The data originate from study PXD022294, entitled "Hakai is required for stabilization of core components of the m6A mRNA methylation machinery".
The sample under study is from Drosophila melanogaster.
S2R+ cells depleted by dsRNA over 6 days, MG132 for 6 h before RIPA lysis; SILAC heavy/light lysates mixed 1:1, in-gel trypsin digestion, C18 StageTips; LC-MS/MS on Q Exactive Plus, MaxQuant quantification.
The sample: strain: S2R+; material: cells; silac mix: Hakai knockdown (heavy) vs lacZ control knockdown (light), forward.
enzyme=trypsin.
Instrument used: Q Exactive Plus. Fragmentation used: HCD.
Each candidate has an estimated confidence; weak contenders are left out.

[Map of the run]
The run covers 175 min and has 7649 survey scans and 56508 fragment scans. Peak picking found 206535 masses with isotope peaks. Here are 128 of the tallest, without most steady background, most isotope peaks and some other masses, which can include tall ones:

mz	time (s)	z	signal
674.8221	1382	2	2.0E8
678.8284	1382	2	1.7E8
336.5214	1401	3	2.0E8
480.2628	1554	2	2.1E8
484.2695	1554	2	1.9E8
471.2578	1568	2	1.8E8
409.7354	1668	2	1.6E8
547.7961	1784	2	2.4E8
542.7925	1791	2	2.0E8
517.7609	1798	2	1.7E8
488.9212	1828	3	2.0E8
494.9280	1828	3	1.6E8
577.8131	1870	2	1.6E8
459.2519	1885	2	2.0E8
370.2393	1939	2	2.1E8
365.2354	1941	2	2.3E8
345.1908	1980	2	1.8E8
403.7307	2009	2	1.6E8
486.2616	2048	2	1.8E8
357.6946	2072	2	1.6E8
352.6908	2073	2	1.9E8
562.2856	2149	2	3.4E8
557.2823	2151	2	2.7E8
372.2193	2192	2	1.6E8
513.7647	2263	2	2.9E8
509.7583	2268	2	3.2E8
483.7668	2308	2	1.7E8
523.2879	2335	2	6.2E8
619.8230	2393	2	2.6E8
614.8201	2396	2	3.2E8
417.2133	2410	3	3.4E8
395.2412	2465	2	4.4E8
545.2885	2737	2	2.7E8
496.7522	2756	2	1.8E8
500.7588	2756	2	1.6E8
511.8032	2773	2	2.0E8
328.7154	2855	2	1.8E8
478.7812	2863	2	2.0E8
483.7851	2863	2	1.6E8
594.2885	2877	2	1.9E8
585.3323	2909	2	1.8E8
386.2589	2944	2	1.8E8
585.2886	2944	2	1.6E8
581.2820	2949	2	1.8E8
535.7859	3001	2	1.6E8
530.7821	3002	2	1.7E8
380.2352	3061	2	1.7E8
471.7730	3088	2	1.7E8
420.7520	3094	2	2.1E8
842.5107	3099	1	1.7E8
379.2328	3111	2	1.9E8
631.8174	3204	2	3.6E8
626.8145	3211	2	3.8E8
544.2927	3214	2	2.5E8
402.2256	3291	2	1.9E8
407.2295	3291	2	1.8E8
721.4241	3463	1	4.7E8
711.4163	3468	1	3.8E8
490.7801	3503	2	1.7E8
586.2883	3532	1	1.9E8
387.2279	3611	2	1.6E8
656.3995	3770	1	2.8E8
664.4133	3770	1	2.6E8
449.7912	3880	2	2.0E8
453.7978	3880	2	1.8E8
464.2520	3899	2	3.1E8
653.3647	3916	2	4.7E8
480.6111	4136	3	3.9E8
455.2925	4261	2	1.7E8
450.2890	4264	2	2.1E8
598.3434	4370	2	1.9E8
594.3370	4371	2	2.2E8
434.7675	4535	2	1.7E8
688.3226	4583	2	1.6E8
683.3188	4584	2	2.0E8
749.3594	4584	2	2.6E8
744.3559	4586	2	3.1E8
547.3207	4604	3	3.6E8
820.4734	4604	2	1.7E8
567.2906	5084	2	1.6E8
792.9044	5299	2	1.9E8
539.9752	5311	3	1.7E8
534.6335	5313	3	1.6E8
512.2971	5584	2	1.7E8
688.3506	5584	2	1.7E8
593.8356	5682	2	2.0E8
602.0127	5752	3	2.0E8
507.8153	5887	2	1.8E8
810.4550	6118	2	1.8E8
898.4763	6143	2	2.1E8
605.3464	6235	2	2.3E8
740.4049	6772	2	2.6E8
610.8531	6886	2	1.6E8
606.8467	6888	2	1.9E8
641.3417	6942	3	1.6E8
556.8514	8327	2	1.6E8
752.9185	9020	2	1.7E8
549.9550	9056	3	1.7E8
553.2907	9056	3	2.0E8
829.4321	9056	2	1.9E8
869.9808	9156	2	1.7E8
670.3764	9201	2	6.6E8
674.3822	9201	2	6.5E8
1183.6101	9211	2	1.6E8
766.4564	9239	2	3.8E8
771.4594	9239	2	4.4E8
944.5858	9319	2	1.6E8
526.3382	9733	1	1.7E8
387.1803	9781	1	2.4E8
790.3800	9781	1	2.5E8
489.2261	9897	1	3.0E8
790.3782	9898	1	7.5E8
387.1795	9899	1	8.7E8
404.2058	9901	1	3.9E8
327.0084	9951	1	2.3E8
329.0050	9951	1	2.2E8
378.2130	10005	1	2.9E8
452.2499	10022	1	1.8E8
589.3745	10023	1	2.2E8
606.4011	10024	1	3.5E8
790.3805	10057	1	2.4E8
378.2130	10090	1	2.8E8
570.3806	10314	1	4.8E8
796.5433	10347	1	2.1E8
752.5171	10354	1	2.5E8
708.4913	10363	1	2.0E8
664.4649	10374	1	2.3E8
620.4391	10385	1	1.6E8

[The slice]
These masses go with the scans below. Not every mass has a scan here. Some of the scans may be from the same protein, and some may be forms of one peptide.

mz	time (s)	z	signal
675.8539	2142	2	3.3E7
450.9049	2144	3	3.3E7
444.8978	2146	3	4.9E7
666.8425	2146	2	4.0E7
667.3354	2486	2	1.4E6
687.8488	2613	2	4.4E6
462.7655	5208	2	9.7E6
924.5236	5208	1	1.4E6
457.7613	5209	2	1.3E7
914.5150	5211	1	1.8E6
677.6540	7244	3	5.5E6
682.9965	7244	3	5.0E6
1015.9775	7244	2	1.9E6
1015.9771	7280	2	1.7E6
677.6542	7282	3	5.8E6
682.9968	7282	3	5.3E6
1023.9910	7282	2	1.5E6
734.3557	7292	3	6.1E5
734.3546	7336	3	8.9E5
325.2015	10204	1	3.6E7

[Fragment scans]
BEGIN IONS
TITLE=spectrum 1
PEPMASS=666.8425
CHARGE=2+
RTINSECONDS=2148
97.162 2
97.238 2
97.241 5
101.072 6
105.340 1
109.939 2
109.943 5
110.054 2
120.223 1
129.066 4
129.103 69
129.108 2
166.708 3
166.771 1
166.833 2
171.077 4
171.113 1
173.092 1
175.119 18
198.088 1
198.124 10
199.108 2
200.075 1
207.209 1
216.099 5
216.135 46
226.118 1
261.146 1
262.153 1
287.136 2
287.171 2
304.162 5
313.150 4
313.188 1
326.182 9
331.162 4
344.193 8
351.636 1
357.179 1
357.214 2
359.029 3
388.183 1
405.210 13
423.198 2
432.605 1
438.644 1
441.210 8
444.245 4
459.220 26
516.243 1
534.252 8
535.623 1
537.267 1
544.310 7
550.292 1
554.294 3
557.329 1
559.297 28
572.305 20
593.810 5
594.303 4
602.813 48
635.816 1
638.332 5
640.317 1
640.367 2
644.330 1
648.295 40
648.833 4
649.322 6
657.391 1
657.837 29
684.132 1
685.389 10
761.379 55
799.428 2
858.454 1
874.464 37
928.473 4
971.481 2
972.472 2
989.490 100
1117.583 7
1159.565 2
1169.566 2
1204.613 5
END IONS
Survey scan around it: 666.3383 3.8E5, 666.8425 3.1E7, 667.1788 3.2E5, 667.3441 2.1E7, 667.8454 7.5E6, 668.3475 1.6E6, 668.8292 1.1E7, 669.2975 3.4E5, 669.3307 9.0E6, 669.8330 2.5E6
Annotation: 175.12 (y1 +R), 304.16 (y2 +E), 405.21 (y3 +T), 534.25 (y4 +E), 648.30 (y5 +N), 761.38 (y6 +L), 874.46 (y7 +I), 989.49 (y8 +D), 1117.58 (y9 +K), 559.30 (y9++), 1204.61 (y10 +S), 602.81 (y10++), 638.33 (y11++ +A), 129.07 (b2 +GA), 216.10 (b3 +S), 344.19 (b4 +K), 459.22 (b5 +D), 572.31 (b6 +I), 685.39 (b7 +L), 799.43 (b8 +N), 928.47 (b9 +E), 287.14 (y2-NH3), 388.18 (y3-NH3), 516.24 (y4-H2O), 971.48 (y8-H2O), 972.47 (y8-NH3), 550.29 (y9-H2O++), 593.81 (y10-H2O++), 594.30 (y10-NH3++), 198.09 (b3-H2O), 326.18 (b4-H2O), 441.21 (b5-H2O), 554.29 (b6-H2O), 101.07 (a2), 544.31 (a6), 657.39 (a7), 657.84 (precursor-H2O++), 198.12 (int(SK-H2O)), 216.14 (int(SK)), 287.17 (int(ASK)), 313.15 (int(SKD-H2O)), 331.16 (int(SKD)), 357.18 (int(LNE)), 357.21 (int(KDI)), 444.25 (int(SKDI))
Assignment: GASKDILNETER (confident, 99%)
From: T-complex protein 1 subunit gamma (CCT3, P48605)

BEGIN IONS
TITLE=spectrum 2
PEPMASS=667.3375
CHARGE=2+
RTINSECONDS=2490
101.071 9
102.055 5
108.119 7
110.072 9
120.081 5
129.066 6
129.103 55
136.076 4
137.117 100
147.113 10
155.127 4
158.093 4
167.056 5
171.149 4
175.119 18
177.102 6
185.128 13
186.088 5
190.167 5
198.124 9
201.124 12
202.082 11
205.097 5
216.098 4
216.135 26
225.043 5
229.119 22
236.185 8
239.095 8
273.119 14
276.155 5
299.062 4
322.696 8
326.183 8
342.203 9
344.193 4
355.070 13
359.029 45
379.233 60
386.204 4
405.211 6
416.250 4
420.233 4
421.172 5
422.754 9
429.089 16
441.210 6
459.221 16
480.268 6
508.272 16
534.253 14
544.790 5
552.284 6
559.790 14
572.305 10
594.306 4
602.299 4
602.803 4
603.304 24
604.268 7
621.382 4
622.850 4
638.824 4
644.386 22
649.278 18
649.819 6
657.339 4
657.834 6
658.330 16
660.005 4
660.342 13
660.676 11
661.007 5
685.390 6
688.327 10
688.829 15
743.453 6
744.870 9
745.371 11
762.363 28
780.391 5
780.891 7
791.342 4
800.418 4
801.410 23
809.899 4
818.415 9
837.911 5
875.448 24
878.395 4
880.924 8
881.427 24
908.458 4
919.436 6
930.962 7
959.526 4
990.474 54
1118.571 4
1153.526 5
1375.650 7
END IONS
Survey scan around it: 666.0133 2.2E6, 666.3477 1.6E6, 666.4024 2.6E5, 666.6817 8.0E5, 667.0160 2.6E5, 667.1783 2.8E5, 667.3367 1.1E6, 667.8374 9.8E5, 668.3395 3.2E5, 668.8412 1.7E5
Compared with scan 1, this peptide measures about 0.99 Da heavier. Shared peaks include scan 1's b3, b4, b5, b6, b7, y1, y3 and y4. Moved by the same mass: that scan's b8 to 800.42, y5 to 649.28, y6 to 762.36, y7 to 875.45, y8 to 990.47.
Annotation: 175.12 (y1 +R), 405.21 (y3 +TE), 534.25 (y4 +E), 649.28 (y5 +N[+0.9840]), 762.36 (y6 +L), 875.45 (y7 +I), 990.47 (y8 +D), 1118.57 (y9 +K), 559.79 (y9++), 603.30 (y10++ +S), 638.82 (y11++ +A), 129.07 (b2 +GA), 216.10 (b3 +S), 344.19 (b4 +K), 459.22 (b5 +D), 572.31 (b6 +I), 685.39 (b7 +L), 800.42 (b8 +N[+0.9840]), 158.09 (y1-NH3), 594.31 (y10-H2O++), 326.18 (b4-H2O), 441.21 (b5-H2O), 101.07 (a2), 658.33 (precursor-H2O++), 342.20 (int(DIL)), 102.06 (E immonium)
Assignment: GASKDILN[+0.9840]ETER (confident, 99%)
From: T-complex protein 1 subunit gamma (CCT3, P48605)

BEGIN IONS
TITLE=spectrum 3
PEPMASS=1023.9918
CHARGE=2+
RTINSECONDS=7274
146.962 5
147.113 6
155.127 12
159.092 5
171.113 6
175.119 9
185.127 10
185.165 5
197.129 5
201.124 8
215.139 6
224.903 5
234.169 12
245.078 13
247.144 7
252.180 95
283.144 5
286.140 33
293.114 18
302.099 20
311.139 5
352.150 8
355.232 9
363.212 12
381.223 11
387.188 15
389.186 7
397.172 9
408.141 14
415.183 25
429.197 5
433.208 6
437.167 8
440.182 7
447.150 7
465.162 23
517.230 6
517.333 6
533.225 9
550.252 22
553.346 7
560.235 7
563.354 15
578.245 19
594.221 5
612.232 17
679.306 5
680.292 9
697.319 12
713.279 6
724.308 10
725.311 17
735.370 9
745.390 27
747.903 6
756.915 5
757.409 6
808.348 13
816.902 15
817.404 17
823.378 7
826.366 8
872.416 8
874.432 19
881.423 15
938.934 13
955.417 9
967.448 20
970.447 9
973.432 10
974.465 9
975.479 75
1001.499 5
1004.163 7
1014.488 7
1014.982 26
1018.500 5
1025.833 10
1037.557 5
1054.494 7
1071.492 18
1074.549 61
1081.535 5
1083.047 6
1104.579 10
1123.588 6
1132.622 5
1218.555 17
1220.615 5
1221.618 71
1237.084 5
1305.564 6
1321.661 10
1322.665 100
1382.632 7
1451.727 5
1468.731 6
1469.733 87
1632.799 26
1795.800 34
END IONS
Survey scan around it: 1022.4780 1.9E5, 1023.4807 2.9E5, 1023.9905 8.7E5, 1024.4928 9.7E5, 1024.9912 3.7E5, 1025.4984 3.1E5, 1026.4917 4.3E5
Annotation: 155.13 (y1 +K[+8.0142]), 252.18 (y2 +P), 381.22 (y3 +E), 517.33 (y4 +K[+8.0142]), 745.39 (y5 +C[+125.0477]), 874.43 (y6 +E), 975.48 (y7 +T), 1074.55 (y8 +V), 1221.62 (y9 +F), 1322.67 (y10 +T), 1469.73 (y11 +F), 735.37 (y11++), 1632.80 (y12 +Y), 816.90 (y12++), 881.42 (y13++ +E), 938.93 (y14++ +D), 967.45 (y15++ +G), 171.11 (b2 +IG), 286.14 (b3 +D), 415.18 (b4 +E), 578.25 (b5 +Y), 725.31 (b6 +F), 826.37 (b7 +T), 973.43 (b8 +F), 1795.80 (b14), 234.17 (y2-H2O), 363.21 (y3-H2O), 1451.73 (y11-H2O), 872.42 (y13-H2O++), 397.17 (b4-H2O), 560.24 (b5-H2O), 808.35 (b7-H2O), 955.42 (b8-H2O), 1054.49 (b9-H2O), 387.19 (a4), 550.25 (a5), 697.32 (a6), 1014.98 (precursor-H2O++), 201.12 (int(VT)), 245.08 (int(DE)), 247.14 (int(FV)), 283.14 (int(YF-CO)), 293.11 (int(EY)), 302.10 (int(GDE)), 311.14 (int(YF)), 408.14 (int(DEY)), 440.18 (int(EYF)), 465.16 (int(GDEY)), 817.40 (y12++ isotope)
Assignment: IGDEYFTFVTEC[+125.0477]K[+8.0142]EPK[+8.0142] (confident, 99%)
From: T-complex protein 1 subunit gamma (CCT3, P48605)

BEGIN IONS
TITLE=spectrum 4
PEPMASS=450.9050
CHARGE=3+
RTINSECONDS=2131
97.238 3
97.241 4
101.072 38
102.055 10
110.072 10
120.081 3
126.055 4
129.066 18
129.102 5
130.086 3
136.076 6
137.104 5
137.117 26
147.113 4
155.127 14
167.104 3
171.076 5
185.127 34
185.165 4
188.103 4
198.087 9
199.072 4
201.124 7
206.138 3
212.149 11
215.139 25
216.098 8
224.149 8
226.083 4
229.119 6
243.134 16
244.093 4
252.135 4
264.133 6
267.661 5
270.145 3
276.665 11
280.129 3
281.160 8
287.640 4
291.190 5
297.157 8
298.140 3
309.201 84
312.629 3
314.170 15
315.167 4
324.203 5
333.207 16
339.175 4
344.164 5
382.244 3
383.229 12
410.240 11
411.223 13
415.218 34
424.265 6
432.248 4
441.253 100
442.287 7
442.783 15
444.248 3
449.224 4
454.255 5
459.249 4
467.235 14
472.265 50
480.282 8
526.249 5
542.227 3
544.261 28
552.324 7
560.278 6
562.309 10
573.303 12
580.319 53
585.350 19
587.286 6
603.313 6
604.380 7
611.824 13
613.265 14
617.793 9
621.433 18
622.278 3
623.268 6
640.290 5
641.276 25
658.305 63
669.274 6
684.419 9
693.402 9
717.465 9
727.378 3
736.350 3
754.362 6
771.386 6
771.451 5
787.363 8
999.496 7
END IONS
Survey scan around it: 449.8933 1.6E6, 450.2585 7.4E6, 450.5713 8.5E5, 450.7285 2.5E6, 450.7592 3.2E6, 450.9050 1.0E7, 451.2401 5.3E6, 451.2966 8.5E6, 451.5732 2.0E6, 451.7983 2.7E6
Compared with scan 1, this peptide measures about 18.02 Da heavier. Shared peaks include scan 1's b2 and b3. Shifted by that mass, divided by the ion's charge: scan 1's y10++ to 611.82.
Annotation: 185.13 (y1 +R[+10.0083]), 314.17 (y2 +E), 415.22 (y3 +T), 544.26 (y4 +E), 658.31 (y5 +N), 771.39 (y6 +L), 999.50 (y8 +DI), 611.82 (y10++ +SK[+8.0142]), 129.07 (b2 +GA), 216.10 (b3 +S), 467.24 (b5 +K[+8.0142]D), 580.32 (b6 +I), 693.40 (b7 +L), 526.25 (y4-H2O), 640.29 (y5-H2O), 641.28 (y5-NH3), 754.36 (y6-NH3), 603.31 (y10-NH3++), 198.09 (b3-H2O), 449.22 (b5-H2O), 562.31 (b6-H2O), 101.07 (a2), 188.10 (a3), 552.32 (a6), 339.18 (int(SK[+8.0142]D)), 102.06 (E immonium)
Assignment: GASK[+8.0142]DILNETER[+10.0083] (confident, 99%)
From: T-complex protein 1 subunit gamma (CCT3, P48605)

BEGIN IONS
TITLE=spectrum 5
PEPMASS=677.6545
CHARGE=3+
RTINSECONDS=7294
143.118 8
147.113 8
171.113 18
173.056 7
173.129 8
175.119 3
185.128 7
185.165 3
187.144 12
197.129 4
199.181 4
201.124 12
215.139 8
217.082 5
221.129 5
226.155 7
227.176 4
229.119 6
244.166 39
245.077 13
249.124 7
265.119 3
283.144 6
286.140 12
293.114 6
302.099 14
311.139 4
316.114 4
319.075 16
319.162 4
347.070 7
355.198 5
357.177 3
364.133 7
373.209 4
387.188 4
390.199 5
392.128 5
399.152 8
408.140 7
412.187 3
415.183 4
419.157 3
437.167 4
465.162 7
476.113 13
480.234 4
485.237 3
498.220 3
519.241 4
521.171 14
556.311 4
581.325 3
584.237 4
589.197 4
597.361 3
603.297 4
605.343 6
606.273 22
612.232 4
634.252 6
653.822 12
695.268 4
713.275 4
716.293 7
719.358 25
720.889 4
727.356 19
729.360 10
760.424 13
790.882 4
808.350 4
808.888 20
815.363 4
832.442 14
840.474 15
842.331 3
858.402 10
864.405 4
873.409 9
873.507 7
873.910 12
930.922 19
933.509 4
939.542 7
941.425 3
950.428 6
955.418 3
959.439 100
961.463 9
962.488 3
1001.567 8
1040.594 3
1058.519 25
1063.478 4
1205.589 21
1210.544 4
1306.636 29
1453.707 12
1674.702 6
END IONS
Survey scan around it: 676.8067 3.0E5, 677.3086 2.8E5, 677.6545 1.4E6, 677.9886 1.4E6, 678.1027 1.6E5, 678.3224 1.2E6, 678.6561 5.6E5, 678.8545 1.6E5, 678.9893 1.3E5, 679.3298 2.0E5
Relative to scan 3, the neutral mass is about 16.03 Da lighter. Recurring here: scan 3's b2, b3 and b4. Moved by the same mass: scan 3's y5 to 729.36, y6 to 858.40, y8 to 1058.52, y9 to 1205.59, y10 to 1306.64.
Annotation: 147.11 (y1 +K), 244.17 (y2 +P), 373.21 (y3 +E), 729.36 (y5 +C[+125.0477]K), 858.40 (y6 +E), 480.23 (y7++ +T), 1058.52 (y8 +V), 1205.59 (y9 +F), 603.30 (y9++), 1306.64 (y10 +T), 653.82 (y10++), 1453.71 (y11 +F), 727.36 (y11++), 808.89 (y12++ +Y), 873.41 (y13++ +E), 930.92 (y14++ +D), 171.11 (b2 +IG), 286.14 (b3 +D), 415.18 (b4 +E), 226.16 (y2-H2O), 355.20 (y3-H2O), 864.41 (y13-H2O++), 950.43 (y15-H2O++), 808.35 (b7-H2O), 955.42 (b8-H2O), 143.12 (a2), 387.19 (a4), 173.06 (int(GD)), 173.13 (int(VT-CO)), 201.12 (int(VT)), 217.08 (int(DE-CO)), 221.13 (int(FT-CO)), 245.08 (int(DE)), 249.12 (int(FT)), 265.12 (int(EY-CO)), 283.14 (int(YF-CO)), 293.11 (int(EY)), 302.10 (int(GDE)), 311.14 (int(YF)), 408.14 (int(DEY)), 412.19 (int(YFT)), 465.16 (int(GDEY)), 873.91 (y13++ isotope)
Assignment: IGDEYFTFVTEC[+125.0477]KEPK (confident, 99%)
From: T-complex protein 1 subunit gamma (CCT3, P48605)

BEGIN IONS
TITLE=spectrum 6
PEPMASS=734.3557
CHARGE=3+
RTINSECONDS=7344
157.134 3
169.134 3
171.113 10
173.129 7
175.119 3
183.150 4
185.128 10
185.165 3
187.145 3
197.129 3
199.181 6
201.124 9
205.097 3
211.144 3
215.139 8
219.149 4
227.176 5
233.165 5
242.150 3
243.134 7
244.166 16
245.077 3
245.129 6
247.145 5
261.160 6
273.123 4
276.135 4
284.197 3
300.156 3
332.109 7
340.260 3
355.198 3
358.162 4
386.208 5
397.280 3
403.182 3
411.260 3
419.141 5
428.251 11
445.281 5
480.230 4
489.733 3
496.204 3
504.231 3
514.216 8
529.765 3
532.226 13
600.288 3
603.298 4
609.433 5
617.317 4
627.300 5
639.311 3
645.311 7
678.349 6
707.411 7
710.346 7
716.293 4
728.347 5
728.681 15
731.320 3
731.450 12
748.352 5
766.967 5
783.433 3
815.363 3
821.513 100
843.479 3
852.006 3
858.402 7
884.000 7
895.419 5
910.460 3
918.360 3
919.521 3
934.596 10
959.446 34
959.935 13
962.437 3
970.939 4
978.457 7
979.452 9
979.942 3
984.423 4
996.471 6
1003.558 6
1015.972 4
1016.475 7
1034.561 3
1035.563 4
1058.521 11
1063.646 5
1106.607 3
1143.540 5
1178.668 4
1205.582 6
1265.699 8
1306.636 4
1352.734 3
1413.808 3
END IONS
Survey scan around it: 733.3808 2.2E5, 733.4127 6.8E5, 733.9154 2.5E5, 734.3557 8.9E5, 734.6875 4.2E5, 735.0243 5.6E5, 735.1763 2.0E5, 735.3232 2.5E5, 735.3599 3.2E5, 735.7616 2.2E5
Against scan 5, the neutral mass is about 170.10 Da heavier. Shared peaks include scan 5's y2, y6, y7++, y8, y9, y9++ and y10. Moved by the same mass, divided by the ion's charge: that scan's y14++ to 1015.97 (y16++ here).
Annotation: 244.17 (y2 +PK), 858.40 (y6), 959.45 (y7 +T), 480.23 (y7++), 1058.52 (y8 +V), 529.77 (y8++), 1205.58 (y9 +F), 603.30 (y9++), 1306.64 (y10 +T), 1015.97 (y16++), 171.11 (b1 +[+42.0106]-K), 284.20 (b2 +I), 748.35 (b6), 895.42 (b7 +F), 996.47 (b8 +T), 1143.54 (b9 +F), 979.45 (b15++), 355.20 (y3-H2O), 242.15 (y4-H2O++), 645.31 (y10-NH3++), 731.32 (b6-NH3), 978.46 (b8-H2O), 489.73 (b8-H2O++), 970.94 (b15-NH3++), 728.35 (precursor-H2O+++), 728.68 (precursor-NH3+++), 1016.48 (y16++ isotope)
Assignment: [+42.0106]-KIGDEYFTFVTEC[+125.0477]KEPK (probable, 90%)
From: T-complex protein 1 subunit gamma (CCT3, P48605)

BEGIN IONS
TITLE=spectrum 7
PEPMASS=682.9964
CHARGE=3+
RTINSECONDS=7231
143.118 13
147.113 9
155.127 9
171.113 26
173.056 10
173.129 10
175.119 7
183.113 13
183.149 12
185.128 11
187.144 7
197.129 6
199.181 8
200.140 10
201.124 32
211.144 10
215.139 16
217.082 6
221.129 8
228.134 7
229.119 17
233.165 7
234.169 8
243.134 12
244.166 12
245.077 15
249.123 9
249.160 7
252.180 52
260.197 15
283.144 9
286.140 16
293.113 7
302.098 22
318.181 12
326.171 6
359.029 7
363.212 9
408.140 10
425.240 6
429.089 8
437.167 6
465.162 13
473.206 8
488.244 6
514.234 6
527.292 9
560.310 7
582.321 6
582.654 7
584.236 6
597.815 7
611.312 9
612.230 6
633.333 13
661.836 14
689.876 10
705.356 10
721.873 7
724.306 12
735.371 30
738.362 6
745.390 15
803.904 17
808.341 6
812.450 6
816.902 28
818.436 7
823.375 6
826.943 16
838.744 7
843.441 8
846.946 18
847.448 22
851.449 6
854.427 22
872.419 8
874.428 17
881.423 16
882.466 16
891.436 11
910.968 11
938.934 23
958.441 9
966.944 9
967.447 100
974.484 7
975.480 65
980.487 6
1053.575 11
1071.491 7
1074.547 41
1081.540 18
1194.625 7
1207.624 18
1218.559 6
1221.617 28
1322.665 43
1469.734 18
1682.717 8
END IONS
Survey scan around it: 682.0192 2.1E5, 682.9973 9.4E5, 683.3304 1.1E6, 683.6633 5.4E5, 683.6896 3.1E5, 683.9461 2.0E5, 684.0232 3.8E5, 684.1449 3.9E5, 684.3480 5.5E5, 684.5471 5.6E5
Same neutral mass as scan 3, at another charge. Recurring here: that scan's y9, y10, y11, y11++, y12++, y13++, y14++ and y15++.
Annotation: 155.13 (y1 +K[+8.0142]), 252.18 (y2 +P), 745.39 (y5 +C[+125.0477]K[+8.0142]E), 874.43 (y6 +E), 975.48 (y7 +T), 488.24 (y7++), 1074.55 (y8 +V), 1221.62 (y9 +F), 611.31 (y9++), 1322.67 (y10 +T), 661.84 (y10++), 1469.73 (y11 +F), 735.37 (y11++), 816.90 (y12++ +Y), 881.42 (y13++ +E), 938.93 (y14++ +D), 967.45 (y15++ +G), 171.11 (b2 +IG), 286.14 (b3 +D), 234.17 (y2-H2O), 363.21 (y3-H2O), 872.42 (y13-H2O++), 143.12 (a2), 173.06 (int(GD)), 173.13 (int(VT-CO)), 183.11 (int(VT-H2O)), 201.12 (int(VT)), 217.08 (int(DE-CO)), 221.13 (int(FT-CO)), 245.08 (int(DE)), 249.12 (int(FT)), 293.11 (int(EY)), 302.10 (int(GDE)), 408.14 (int(DEY)), 465.16 (int(GDEY))
Assignment: IGDEYFTFVTEC[+125.0477]K[+8.0142]EPK[+8.0142] (confident, 99%)
From: T-complex protein 1 subunit gamma (CCT3, P48605)

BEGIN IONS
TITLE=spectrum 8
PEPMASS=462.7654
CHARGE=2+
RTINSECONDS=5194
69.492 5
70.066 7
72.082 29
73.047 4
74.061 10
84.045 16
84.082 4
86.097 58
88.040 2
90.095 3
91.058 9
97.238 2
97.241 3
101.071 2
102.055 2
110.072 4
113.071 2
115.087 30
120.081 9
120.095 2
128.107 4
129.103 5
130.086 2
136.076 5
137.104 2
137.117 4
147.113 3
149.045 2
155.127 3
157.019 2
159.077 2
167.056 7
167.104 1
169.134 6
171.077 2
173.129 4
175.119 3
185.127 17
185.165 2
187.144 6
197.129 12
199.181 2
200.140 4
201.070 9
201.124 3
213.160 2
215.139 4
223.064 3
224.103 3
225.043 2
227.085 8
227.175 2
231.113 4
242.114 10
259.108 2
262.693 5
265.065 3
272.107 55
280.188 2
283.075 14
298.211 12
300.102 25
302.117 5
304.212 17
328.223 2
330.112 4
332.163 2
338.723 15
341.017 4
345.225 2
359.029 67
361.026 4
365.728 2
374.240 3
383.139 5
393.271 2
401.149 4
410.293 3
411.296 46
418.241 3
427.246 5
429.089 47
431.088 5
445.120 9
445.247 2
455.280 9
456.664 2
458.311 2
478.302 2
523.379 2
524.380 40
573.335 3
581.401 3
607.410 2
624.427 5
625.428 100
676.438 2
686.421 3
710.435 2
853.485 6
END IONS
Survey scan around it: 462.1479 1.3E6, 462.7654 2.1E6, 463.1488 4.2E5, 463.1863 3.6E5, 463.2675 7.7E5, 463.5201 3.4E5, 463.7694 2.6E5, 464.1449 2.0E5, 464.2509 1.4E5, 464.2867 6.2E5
Annotation: 185.13 (y1 +R[+10.0083]), 298.21 (y2 +L), 411.30 (y3 +L), 524.38 (y4 +I), 262.69 (y4++), 625.43 (y5 +T), 853.49 (y6 +C[+125.0477]), 427.25 (y6++), 300.10 (b2 +AC[+125.0477]), 401.15 (b3 +T), 304.21 (y5-H2O++), 418.24 (y6-H2O++), 383.14 (b3-H2O), 272.11 (a2), 187.14 (int(TI-CO)), 197.13 (int(TI-H2O)), 199.18 (int(IL-CO)), 215.14 (int(TI)), 227.18 (int(IL)), 302.12 (int(C[+125.0477]T-CO)), 328.22 (int(TIL)), 330.11 (int(C[+125.0477]T)), 74.06 (T immonium), 86.10 (L/I immonium)
Assignment: AC[+125.0477]TILLR[+10.0083] (confident, 99%)
From: T-complex protein 1 subunit gamma (CCT3, P48605)

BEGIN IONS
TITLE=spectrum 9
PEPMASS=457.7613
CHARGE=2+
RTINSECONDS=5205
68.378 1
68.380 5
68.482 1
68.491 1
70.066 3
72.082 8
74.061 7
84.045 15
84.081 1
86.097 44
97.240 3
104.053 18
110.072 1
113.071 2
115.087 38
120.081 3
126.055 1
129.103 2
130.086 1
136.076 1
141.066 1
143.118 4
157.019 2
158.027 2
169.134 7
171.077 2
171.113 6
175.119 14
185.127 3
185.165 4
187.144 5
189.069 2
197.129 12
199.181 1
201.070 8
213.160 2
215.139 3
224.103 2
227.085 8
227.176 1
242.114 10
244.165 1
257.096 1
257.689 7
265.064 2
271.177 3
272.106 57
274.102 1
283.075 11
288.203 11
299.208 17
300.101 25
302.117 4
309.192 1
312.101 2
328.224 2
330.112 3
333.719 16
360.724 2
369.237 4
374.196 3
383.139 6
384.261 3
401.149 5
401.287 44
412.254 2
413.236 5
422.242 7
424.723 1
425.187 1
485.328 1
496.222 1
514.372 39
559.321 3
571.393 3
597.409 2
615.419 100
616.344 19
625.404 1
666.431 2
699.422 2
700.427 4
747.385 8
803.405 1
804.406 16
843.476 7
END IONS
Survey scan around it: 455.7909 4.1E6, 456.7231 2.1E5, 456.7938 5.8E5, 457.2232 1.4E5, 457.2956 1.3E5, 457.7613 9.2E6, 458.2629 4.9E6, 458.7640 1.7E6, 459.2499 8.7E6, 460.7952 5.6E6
Relative to scan 8, this peptide measures about 10.01 Da lighter. Shared peaks include that scan's b2 and b3. Shifted by that mass, divided by the ion's charge: that scan's y1 to 175.12, y2 to 288.20, y3 to 401.29, y4 to 514.37, y4++ to 257.69.
Annotation: 175.12 (y1 +R), 288.20 (y2 +L), 401.29 (y3 +L), 514.37 (y4 +I), 257.69 (y4++), 615.42 (y5 +T), 843.48 (y6 +C[+125.0477]), 422.24 (y6++), 300.10 (b2 +AC[+125.0477]), 401.15 (b3 +T), 271.18 (y2-NH3), 384.26 (y3-NH3), 597.41 (y5-H2O), 299.21 (y5-H2O++), 413.24 (y6-H2O++), 383.14 (b3-H2O), 496.22 (b4-H2O), 272.11 (a2), 187.14 (int(TI-CO)), 197.13 (int(TI-H2O)), 199.18 (int(IL-CO)), 215.14 (int(TI)), 227.18 (int(IL)), 302.12 (int(C[+125.0477]T-CO)), 312.10 (int(C[+125.0477]T-H2O)), 328.22 (int(TIL)), 330.11 (int(C[+125.0477]T)), 74.06 (T immonium), 86.10 (L/I immonium)
Assignment: AC[+125.0477]TILLR (confident, 99%)
From: T-complex protein 1 subunit gamma (CCT3, P48605)

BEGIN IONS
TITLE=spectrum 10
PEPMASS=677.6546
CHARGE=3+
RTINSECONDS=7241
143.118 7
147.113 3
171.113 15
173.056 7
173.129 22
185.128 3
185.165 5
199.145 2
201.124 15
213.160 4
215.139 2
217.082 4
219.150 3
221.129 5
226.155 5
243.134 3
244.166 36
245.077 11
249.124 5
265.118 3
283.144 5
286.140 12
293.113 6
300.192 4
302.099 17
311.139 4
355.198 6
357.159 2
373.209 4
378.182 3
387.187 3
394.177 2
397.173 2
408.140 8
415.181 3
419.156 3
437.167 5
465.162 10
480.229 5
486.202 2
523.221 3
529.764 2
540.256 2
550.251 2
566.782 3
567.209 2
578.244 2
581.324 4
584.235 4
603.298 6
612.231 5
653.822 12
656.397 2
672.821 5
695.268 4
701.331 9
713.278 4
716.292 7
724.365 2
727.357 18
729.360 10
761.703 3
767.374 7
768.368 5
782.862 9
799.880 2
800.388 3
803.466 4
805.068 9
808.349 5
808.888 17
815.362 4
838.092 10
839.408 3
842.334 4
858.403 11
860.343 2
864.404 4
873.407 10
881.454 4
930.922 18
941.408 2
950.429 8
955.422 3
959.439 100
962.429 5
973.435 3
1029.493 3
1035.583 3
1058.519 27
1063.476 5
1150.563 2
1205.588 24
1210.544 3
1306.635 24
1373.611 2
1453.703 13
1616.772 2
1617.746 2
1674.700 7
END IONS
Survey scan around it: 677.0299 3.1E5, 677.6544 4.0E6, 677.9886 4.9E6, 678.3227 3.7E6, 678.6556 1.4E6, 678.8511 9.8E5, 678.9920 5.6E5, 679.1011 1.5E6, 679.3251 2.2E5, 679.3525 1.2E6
The same precursor as scan 5. Shared peaks include scan 5's y9++, y10, y10++, y11, y11++, y12++, y13++ and y14++.
Annotation: 147.11 (y1 +K), 244.17 (y2 +P), 373.21 (y3 +E), 729.36 (y5 +C[+125.0477]K), 858.40 (y6 +E), 480.23 (y7++ +T), 1058.52 (y8 +V), 529.76 (y8++), 1205.59 (y9 +F), 603.30 (y9++), 1306.64 (y10 +T), 653.82 (y10++), 1453.70 (y11 +F), 727.36 (y11++), 1616.77 (y12 +Y), 808.89 (y12++), 873.41 (y13++ +E), 930.92 (y14++ +D), 171.11 (b2 +IG), 286.14 (b3 +D), 415.18 (b4 +E), 578.24 (b5 +Y), 973.44 (b8 +FTF), 226.16 (y2-H2O), 355.20 (y3-H2O), 799.88 (y12-H2O++), 864.40 (y13-H2O++), 950.43 (y15-H2O++), 397.17 (b4-H2O), 808.35 (b7-H2O), 955.42 (b8-H2O), 143.12 (a2), 387.19 (a4), 550.25 (a5), 173.06 (int(GD)), 173.13 (int(VT-CO)), 201.12 (int(VT)), 217.08 (int(DE-CO)), 221.13 (int(FT-CO)), 245.08 (int(DE)), 249.12 (int(FT)), 265.12 (int(EY-CO)), 283.14 (int(YF-CO)), 293.11 (int(EY)), 302.10 (int(GDE)), 311.14 (int(YF)), 357.16 (int(C[+125.0477]K)), 408.14 (int(DEY)), 465.16 (int(GDEY)), 486.20 (int(EC[+125.0477]K)), 800.39 (y12-H2O++ isotope)
Assignment: IGDEYFTFVTEC[+125.0477]KEPK (confident, 99%)
From: T-complex protein 1 subunit gamma (CCT3, P48605)

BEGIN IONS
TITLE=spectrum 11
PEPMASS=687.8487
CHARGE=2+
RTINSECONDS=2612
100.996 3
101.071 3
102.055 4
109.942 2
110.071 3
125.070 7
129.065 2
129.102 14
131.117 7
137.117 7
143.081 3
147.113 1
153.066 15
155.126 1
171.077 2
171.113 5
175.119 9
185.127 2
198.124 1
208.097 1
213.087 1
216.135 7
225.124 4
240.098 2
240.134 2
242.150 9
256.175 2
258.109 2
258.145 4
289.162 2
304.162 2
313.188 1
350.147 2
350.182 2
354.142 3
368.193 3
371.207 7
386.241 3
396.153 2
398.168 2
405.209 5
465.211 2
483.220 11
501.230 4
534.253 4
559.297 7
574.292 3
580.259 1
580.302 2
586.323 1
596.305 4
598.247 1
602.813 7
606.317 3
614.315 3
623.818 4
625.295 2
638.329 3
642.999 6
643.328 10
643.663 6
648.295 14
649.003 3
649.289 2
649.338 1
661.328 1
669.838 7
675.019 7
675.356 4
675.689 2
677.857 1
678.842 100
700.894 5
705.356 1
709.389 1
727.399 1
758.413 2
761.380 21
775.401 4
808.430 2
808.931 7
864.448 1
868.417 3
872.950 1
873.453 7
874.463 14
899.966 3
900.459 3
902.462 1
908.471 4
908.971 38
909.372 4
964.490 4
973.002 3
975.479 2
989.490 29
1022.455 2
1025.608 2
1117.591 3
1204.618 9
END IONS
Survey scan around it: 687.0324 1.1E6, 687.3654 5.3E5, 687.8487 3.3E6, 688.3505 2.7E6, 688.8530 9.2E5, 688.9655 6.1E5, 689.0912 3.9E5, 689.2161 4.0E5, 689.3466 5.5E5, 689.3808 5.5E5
Compared with scan 1, the neutral mass is about 42.01 Da heavier. The peaks in common include that scan's y6, y7, y8, y9, y9++, y10, y10++ and y11++. Moved by the same mass: that scan's b2 to 171.08, b3 to 258.11, b5 to 501.23, b6 to 614.32, b7 to 727.40.
Annotation: 175.12 (y1 +R), 304.16 (y2 +E), 405.21 (y3 +T), 534.25 (y4 +E), 648.30 (y5 +N), 761.38 (y6 +L), 874.46 (y7 +I), 989.49 (y8 +D), 1117.59 (y9 +K), 559.30 (y9++), 1204.62 (y10 +S), 602.81 (y10++), 638.33 (y11++ +A), 171.08 (b2 +[+42.0106]-GA), 258.11 (b3 +S), 501.23 (b5 +KD), 614.32 (b6 +I), 727.40 (b7 +L), 153.07 (b2-H2O), 240.10 (b3-H2O), 368.19 (b4-H2O), 483.22 (b5-H2O), 596.31 (b6-H2O), 709.39 (b7-H2O), 143.08 (a2), 586.32 (a6), 678.84 (precursor-H2O++), 198.12 (int(SK-H2O)), 216.14 (int(SK)), 102.06 (E immonium)
Assignment: [+42.0106]-GASKDILNETER (probable, 85%)
From: T-complex protein 1 subunit gamma (CCT3, P48605)

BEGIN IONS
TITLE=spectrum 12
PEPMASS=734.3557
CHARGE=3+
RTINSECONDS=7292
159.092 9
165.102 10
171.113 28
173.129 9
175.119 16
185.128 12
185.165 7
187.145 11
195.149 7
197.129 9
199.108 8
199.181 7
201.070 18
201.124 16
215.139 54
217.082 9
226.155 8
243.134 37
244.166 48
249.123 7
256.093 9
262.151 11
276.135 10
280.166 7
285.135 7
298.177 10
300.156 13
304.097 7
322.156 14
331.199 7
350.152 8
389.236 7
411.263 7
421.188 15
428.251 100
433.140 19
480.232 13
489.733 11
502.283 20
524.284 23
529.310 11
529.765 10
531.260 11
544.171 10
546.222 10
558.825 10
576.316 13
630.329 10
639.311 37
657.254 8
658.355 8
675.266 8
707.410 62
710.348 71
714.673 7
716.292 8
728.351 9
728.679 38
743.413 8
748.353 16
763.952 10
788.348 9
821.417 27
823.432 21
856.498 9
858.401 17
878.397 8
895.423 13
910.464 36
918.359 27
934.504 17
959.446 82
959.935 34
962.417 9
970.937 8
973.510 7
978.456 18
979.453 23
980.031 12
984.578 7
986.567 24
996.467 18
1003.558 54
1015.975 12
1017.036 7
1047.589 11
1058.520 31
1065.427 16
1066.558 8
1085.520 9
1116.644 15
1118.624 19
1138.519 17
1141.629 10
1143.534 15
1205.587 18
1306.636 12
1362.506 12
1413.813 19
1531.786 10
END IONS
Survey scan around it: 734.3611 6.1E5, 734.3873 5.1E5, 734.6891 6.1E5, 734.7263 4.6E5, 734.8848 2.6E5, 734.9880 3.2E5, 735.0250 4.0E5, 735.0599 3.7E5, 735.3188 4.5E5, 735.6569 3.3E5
The same precursor as scan 6. Recurring here: scan 6's y6, y7, y7++, y8, y8++, y9, y10 and y16++.
Annotation: 244.17 (y2 +PK), 858.40 (y6), 959.45 (y7 +T), 480.23 (y7++), 1058.52 (y8 +V), 529.77 (y8++), 1205.59 (y9 +F), 1306.64 (y10 +T), 1015.98 (y16++), 171.11 (b1 +[+42.0106]-K), 748.35 (b6), 895.42 (b7 +F), 996.47 (b8 +T), 1143.53 (b9 +F), 979.45 (b15++), 226.16 (y2-H2O), 421.19 (y6-NH3++), 878.40 (b7-NH3), 978.46 (b8-H2O), 489.73 (b8-H2O++), 970.94 (b15-NH3++), 728.35 (precursor-H2O+++), 728.68 (precursor-NH3+++)
Assignment: [+42.0106]-KIGDEYFTFVTEC[+125.0477]KEPK (probable, 90%)
From: T-complex protein 1 subunit gamma (CCT3, P48605)

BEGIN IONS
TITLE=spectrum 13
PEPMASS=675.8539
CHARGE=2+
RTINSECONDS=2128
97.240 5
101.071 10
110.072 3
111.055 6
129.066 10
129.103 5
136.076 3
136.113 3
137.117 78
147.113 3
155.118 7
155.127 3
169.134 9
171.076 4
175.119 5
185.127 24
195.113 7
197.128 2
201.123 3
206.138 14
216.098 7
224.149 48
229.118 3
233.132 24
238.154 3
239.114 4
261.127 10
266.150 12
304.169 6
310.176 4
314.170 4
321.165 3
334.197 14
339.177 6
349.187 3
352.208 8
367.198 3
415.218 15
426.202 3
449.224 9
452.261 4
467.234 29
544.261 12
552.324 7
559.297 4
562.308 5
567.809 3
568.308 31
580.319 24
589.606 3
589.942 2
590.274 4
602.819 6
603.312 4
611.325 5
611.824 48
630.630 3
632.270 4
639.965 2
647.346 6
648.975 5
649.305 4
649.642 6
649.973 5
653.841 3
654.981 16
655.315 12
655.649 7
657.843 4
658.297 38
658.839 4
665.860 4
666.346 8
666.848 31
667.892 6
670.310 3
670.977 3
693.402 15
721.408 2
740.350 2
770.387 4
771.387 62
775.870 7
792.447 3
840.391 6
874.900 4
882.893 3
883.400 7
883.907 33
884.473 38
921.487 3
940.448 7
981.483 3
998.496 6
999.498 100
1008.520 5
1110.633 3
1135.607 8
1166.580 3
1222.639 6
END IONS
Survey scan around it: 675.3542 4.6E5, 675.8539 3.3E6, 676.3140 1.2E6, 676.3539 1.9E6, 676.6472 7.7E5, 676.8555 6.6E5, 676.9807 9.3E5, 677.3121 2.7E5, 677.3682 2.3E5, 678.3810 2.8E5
The same neutral mass as scan 4, in a different charge state and at about the same time. The peaks in common include scan 4's y1, y2, y3, y4, y5, y6, y8 and y10++.
Annotation: 185.13 (y1 +R[+10.0083]), 314.17 (y2 +E), 415.22 (y3 +T), 544.26 (y4 +E), 658.30 (y5 +N), 771.39 (y6 +L), 884.47 (y7 +I), 999.50 (y8 +D), 1135.61 (y9 +K[+8.0142]), 568.31 (y9++), 1222.64 (y10 +S), 611.82 (y10++), 647.35 (y11++ +A), 129.07 (b2 +GA), 216.10 (b3 +S), 352.21 (b4 +K[+8.0142]), 467.23 (b5 +D), 580.32 (b6 +I), 693.40 (b7 +L), 1166.58 (b11), 981.48 (y8-H2O), 559.30 (y9-H2O++), 602.82 (y10-H2O++), 603.31 (y10-NH3++), 111.06 (b2-H2O), 334.20 (b4-H2O), 449.22 (b5-H2O), 562.31 (b6-H2O), 101.07 (a2), 552.32 (a6), 666.85 (precursor-H2O++), 201.12 (int(DI-CO)), 206.14 (int(SK[+8.0142]-H2O)), 224.15 (int(SK[+8.0142])), 229.12 (int(DI)), 321.17 (int(SK[+8.0142]D-H2O)), 339.18 (int(SK[+8.0142]D)), 452.26 (int(SK[+8.0142]DI))
Assignment: GASK[+8.0142]DILNETER[+10.0083] (confident, 99%)
From: T-complex protein 1 subunit gamma (CCT3, P48605)

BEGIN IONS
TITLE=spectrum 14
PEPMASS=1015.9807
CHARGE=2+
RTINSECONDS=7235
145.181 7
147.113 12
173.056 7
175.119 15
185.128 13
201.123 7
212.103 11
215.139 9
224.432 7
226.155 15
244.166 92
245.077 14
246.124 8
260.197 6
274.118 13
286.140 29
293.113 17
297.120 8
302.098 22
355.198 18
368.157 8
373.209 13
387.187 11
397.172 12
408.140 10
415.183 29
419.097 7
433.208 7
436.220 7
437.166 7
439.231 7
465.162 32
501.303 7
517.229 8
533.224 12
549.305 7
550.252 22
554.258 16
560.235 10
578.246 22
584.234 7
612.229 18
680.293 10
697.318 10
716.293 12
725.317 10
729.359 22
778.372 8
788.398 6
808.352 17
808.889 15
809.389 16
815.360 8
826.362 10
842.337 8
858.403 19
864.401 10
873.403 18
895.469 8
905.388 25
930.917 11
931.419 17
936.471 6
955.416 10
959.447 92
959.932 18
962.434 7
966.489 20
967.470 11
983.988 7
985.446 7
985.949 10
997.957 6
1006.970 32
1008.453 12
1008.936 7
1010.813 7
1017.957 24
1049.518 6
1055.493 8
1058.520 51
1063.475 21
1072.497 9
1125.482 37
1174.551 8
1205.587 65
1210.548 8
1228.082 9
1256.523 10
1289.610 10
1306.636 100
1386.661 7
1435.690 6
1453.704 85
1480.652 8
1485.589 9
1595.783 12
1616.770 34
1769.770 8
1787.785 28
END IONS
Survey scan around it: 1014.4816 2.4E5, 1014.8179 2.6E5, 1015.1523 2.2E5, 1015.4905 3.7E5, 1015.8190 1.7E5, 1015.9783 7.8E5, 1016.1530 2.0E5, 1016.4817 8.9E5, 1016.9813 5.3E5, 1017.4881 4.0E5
Same neutral mass as scan 10, in a different charge state and at about the same time. Recurring here: that scan's y8, y9, y10, y11, y12, y12++, y13++ and y14++.
Annotation: 147.11 (y1 +K), 244.17 (y2 +P), 373.21 (y3 +E), 501.30 (y4 +K), 729.36 (y5 +C[+125.0477]), 858.40 (y6 +E), 959.45 (y7 +T), 1058.52 (y8 +V), 1205.59 (y9 +F), 1306.64 (y10 +T), 1453.70 (y11 +F), 1616.77 (y12 +Y), 808.89 (y12++), 873.40 (y13++ +E), 930.92 (y14++ +D), 286.14 (b3 +IGD), 415.18 (b4 +E), 578.25 (b5 +Y), 725.32 (b6 +F), 826.36 (b7 +T), 1072.50 (b9 +FV), 1787.79 (b14), 226.16 (y2-H2O), 355.20 (y3-H2O), 1289.61 (y10-NH3), 1435.69 (y11-H2O), 864.40 (y13-H2O++), 397.17 (b4-H2O), 560.24 (b5-H2O), 808.35 (b7-H2O), 955.42 (b8-H2O), 1769.77 (b14-H2O), 387.19 (a4), 550.25 (a5), 697.32 (a6), 1006.97 (precursor-H2O++), 173.06 (int(GD)), 201.12 (int(VT)), 245.08 (int(DE)), 293.11 (int(EY)), 302.10 (int(GDE)), 408.14 (int(DEY)), 465.16 (int(GDEY)), 809.39 (y12++ isotope), 931.42 (y14++ isotope)
Assignment: IGDEYFTFVTEC[+125.0477]KEPK (confident, 99%)
From: T-complex protein 1 subunit gamma (CCT3, P48605)

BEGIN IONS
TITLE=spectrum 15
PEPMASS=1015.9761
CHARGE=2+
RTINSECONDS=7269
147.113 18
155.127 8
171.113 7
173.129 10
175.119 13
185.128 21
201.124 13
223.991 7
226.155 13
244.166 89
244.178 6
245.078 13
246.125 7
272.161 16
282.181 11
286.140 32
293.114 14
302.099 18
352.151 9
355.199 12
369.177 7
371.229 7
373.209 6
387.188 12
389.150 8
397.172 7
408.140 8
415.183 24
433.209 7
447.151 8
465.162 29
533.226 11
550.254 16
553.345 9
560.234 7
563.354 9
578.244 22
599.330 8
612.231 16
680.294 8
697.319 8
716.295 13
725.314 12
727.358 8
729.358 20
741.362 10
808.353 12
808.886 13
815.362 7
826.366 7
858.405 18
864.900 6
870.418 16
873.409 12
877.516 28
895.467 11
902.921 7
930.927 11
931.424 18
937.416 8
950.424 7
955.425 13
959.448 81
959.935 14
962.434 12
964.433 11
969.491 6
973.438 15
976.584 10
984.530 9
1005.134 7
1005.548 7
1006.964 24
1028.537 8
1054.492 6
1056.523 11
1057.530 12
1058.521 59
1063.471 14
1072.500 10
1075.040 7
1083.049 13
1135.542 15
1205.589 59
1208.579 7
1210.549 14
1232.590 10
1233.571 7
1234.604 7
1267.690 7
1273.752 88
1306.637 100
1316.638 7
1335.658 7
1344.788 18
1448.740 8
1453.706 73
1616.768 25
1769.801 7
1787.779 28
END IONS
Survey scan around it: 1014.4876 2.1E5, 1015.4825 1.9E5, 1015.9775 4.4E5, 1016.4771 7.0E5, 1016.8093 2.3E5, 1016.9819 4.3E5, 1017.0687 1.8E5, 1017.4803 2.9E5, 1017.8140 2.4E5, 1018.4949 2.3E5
Same neutral mass as scan 5, in a different charge state and at about the same time. The peaks in common include scan 5's y8, y9, y10, y11, y11++, y12++, y13++ and y14++.
Annotation: 147.11 (y1 +K), 244.17 (y2 +P), 373.21 (y3 +E), 729.36 (y5 +C[+125.0477]K), 858.41 (y6 +E), 959.45 (y7 +T), 1058.52 (y8 +V), 1205.59 (y9 +F), 1306.64 (y10 +T), 1453.71 (y11 +F), 727.36 (y11++), 1616.77 (y12 +Y), 808.89 (y12++), 873.41 (y13++ +E), 930.93 (y14++ +D), 171.11 (b2 +IG), 286.14 (b3 +D), 415.18 (b4 +E), 578.24 (b5 +Y), 725.31 (b6 +F), 826.37 (b7 +T), 973.44 (b8 +F), 1072.50 (b9 +V), 1787.78 (b14), 226.16 (y2-H2O), 355.20 (y3-H2O), 864.90 (y13-NH3++), 950.42 (y15-H2O++), 397.17 (b4-H2O), 560.23 (b5-H2O), 808.35 (b7-H2O), 955.43 (b8-H2O), 1054.49 (b9-H2O), 387.19 (a4), 550.25 (a5), 697.32 (a6), 1006.96 (precursor-H2O++), 173.13 (int(VT-CO)), 201.12 (int(VT)), 245.08 (int(DE)), 293.11 (int(EY)), 302.10 (int(GDE)), 408.14 (int(DEY)), 465.16 (int(GDEY)), 931.42 (y14++ isotope)
Assignment: IGDEYFTFVTEC[+125.0477]KEPK (confident, 99%)
From: T-complex protein 1 subunit gamma (CCT3, P48605)

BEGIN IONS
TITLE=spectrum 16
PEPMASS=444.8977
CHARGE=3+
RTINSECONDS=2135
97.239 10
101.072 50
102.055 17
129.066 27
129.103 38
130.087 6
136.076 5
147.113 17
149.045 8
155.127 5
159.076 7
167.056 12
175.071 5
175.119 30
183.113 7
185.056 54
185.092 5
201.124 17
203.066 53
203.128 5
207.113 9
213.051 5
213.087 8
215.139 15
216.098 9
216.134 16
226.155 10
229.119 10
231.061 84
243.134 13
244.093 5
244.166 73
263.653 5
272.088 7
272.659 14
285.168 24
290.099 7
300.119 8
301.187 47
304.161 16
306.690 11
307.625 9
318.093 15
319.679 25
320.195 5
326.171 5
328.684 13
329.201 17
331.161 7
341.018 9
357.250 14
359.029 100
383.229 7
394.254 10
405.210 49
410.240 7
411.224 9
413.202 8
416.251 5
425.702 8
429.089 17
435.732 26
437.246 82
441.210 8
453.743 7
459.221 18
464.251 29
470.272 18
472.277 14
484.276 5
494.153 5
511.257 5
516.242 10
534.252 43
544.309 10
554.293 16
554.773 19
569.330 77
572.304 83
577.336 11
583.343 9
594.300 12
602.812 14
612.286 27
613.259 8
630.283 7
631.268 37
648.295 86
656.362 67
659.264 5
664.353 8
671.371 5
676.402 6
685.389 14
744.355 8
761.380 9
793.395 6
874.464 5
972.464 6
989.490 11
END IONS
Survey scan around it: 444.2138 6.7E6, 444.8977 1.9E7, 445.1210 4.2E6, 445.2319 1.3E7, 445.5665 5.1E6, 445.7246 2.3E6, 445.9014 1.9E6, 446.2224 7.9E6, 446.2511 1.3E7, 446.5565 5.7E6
Same neutral mass as scan 1, in a different charge state and at about the same time. Shared peaks include scan 1's y2, y3, y4, y5, y6, y7, y8 and y10++.
Annotation: 175.12 (y1 +R), 304.16 (y2 +E), 405.21 (y3 +T), 534.25 (y4 +E), 648.30 (y5 +N), 761.38 (y6 +L), 874.46 (y7 +I), 989.49 (y8 +D), 602.81 (y10++ +SK), 129.07 (b2 +GA), 216.10 (b3 +S), 459.22 (b5 +KD), 572.30 (b6 +I), 685.39 (b7 +L), 516.24 (y4-H2O), 630.28 (y5-H2O), 631.27 (y5-NH3), 744.36 (y6-NH3), 972.46 (y8-NH3), 594.30 (y10-NH3++), 441.21 (b5-H2O), 554.29 (b6-H2O), 101.07 (a2), 544.31 (a6), 331.16 (int(SKD)), 102.06 (E immonium)
Assignment: GASKDILNETER (confident, 99%)
From: T-complex protein 1 subunit gamma (CCT3, P48605)
Probably mixed in: DDSPDLPK, 2+, precursor 443.71. Ions: 147.11 (y1), 231.06 (b2), 244.17 (y2), 318.09 (b3), 357.25 (y3), 472.28 (y4), 569.33 (y5), 656.36 (y6)

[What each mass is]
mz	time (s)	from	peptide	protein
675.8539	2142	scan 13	GASK[+8.0142]DILNETER[+10.0083]	CCT3
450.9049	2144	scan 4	GASK[+8.0142]DILNETER[+10.0083]	CCT3
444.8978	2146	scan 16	GASKDILNETER	CCT3
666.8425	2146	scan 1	GASKDILNETER	CCT3
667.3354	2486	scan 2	GASKDILN[+0.9840]ETER	CCT3
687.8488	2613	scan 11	[+42.0106]-GASKDILNETER	CCT3
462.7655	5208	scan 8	AC[+125.0477]TILLR[+10.0083]	CCT3
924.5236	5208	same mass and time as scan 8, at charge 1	AC[+125.0477]TILLR[+10.0083]	CCT3
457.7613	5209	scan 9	AC[+125.0477]TILLR	CCT3
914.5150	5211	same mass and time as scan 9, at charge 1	AC[+125.0477]TILLR	CCT3
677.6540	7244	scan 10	IGDEYFTFVTEC[+125.0477]KEPK	CCT3
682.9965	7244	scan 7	IGDEYFTFVTEC[+125.0477]K[+8.0142]EPK[+8.0142]	CCT3
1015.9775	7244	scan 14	IGDEYFTFVTEC[+125.0477]KEPK	CCT3
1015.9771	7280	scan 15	IGDEYFTFVTEC[+125.0477]KEPK	CCT3
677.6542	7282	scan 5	IGDEYFTFVTEC[+125.0477]KEPK	CCT3
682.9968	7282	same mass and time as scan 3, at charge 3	IGDEYFTFVTEC[+125.0477]K[+8.0142]EPK[+8.0142]	CCT3
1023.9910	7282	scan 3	IGDEYFTFVTEC[+125.0477]K[+8.0142]EPK[+8.0142]	CCT3
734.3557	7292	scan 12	[+42.0106]-KIGDEYFTFVTEC[+125.0477]KEPK	CCT3
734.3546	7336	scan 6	[+42.0106]-KIGDEYFTFVTEC[+125.0477]KEPK	CCT3
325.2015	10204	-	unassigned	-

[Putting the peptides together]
- Scans 1, 2, 3, 4, 5, 6, 7, 8, 9, 10, 11, 12, 13, 14, 15 and 16: 4 peptides of T-complex protein 1 subunit gamma (CCT3, P48605). These scans cover residues 356-391 of its 544 residues.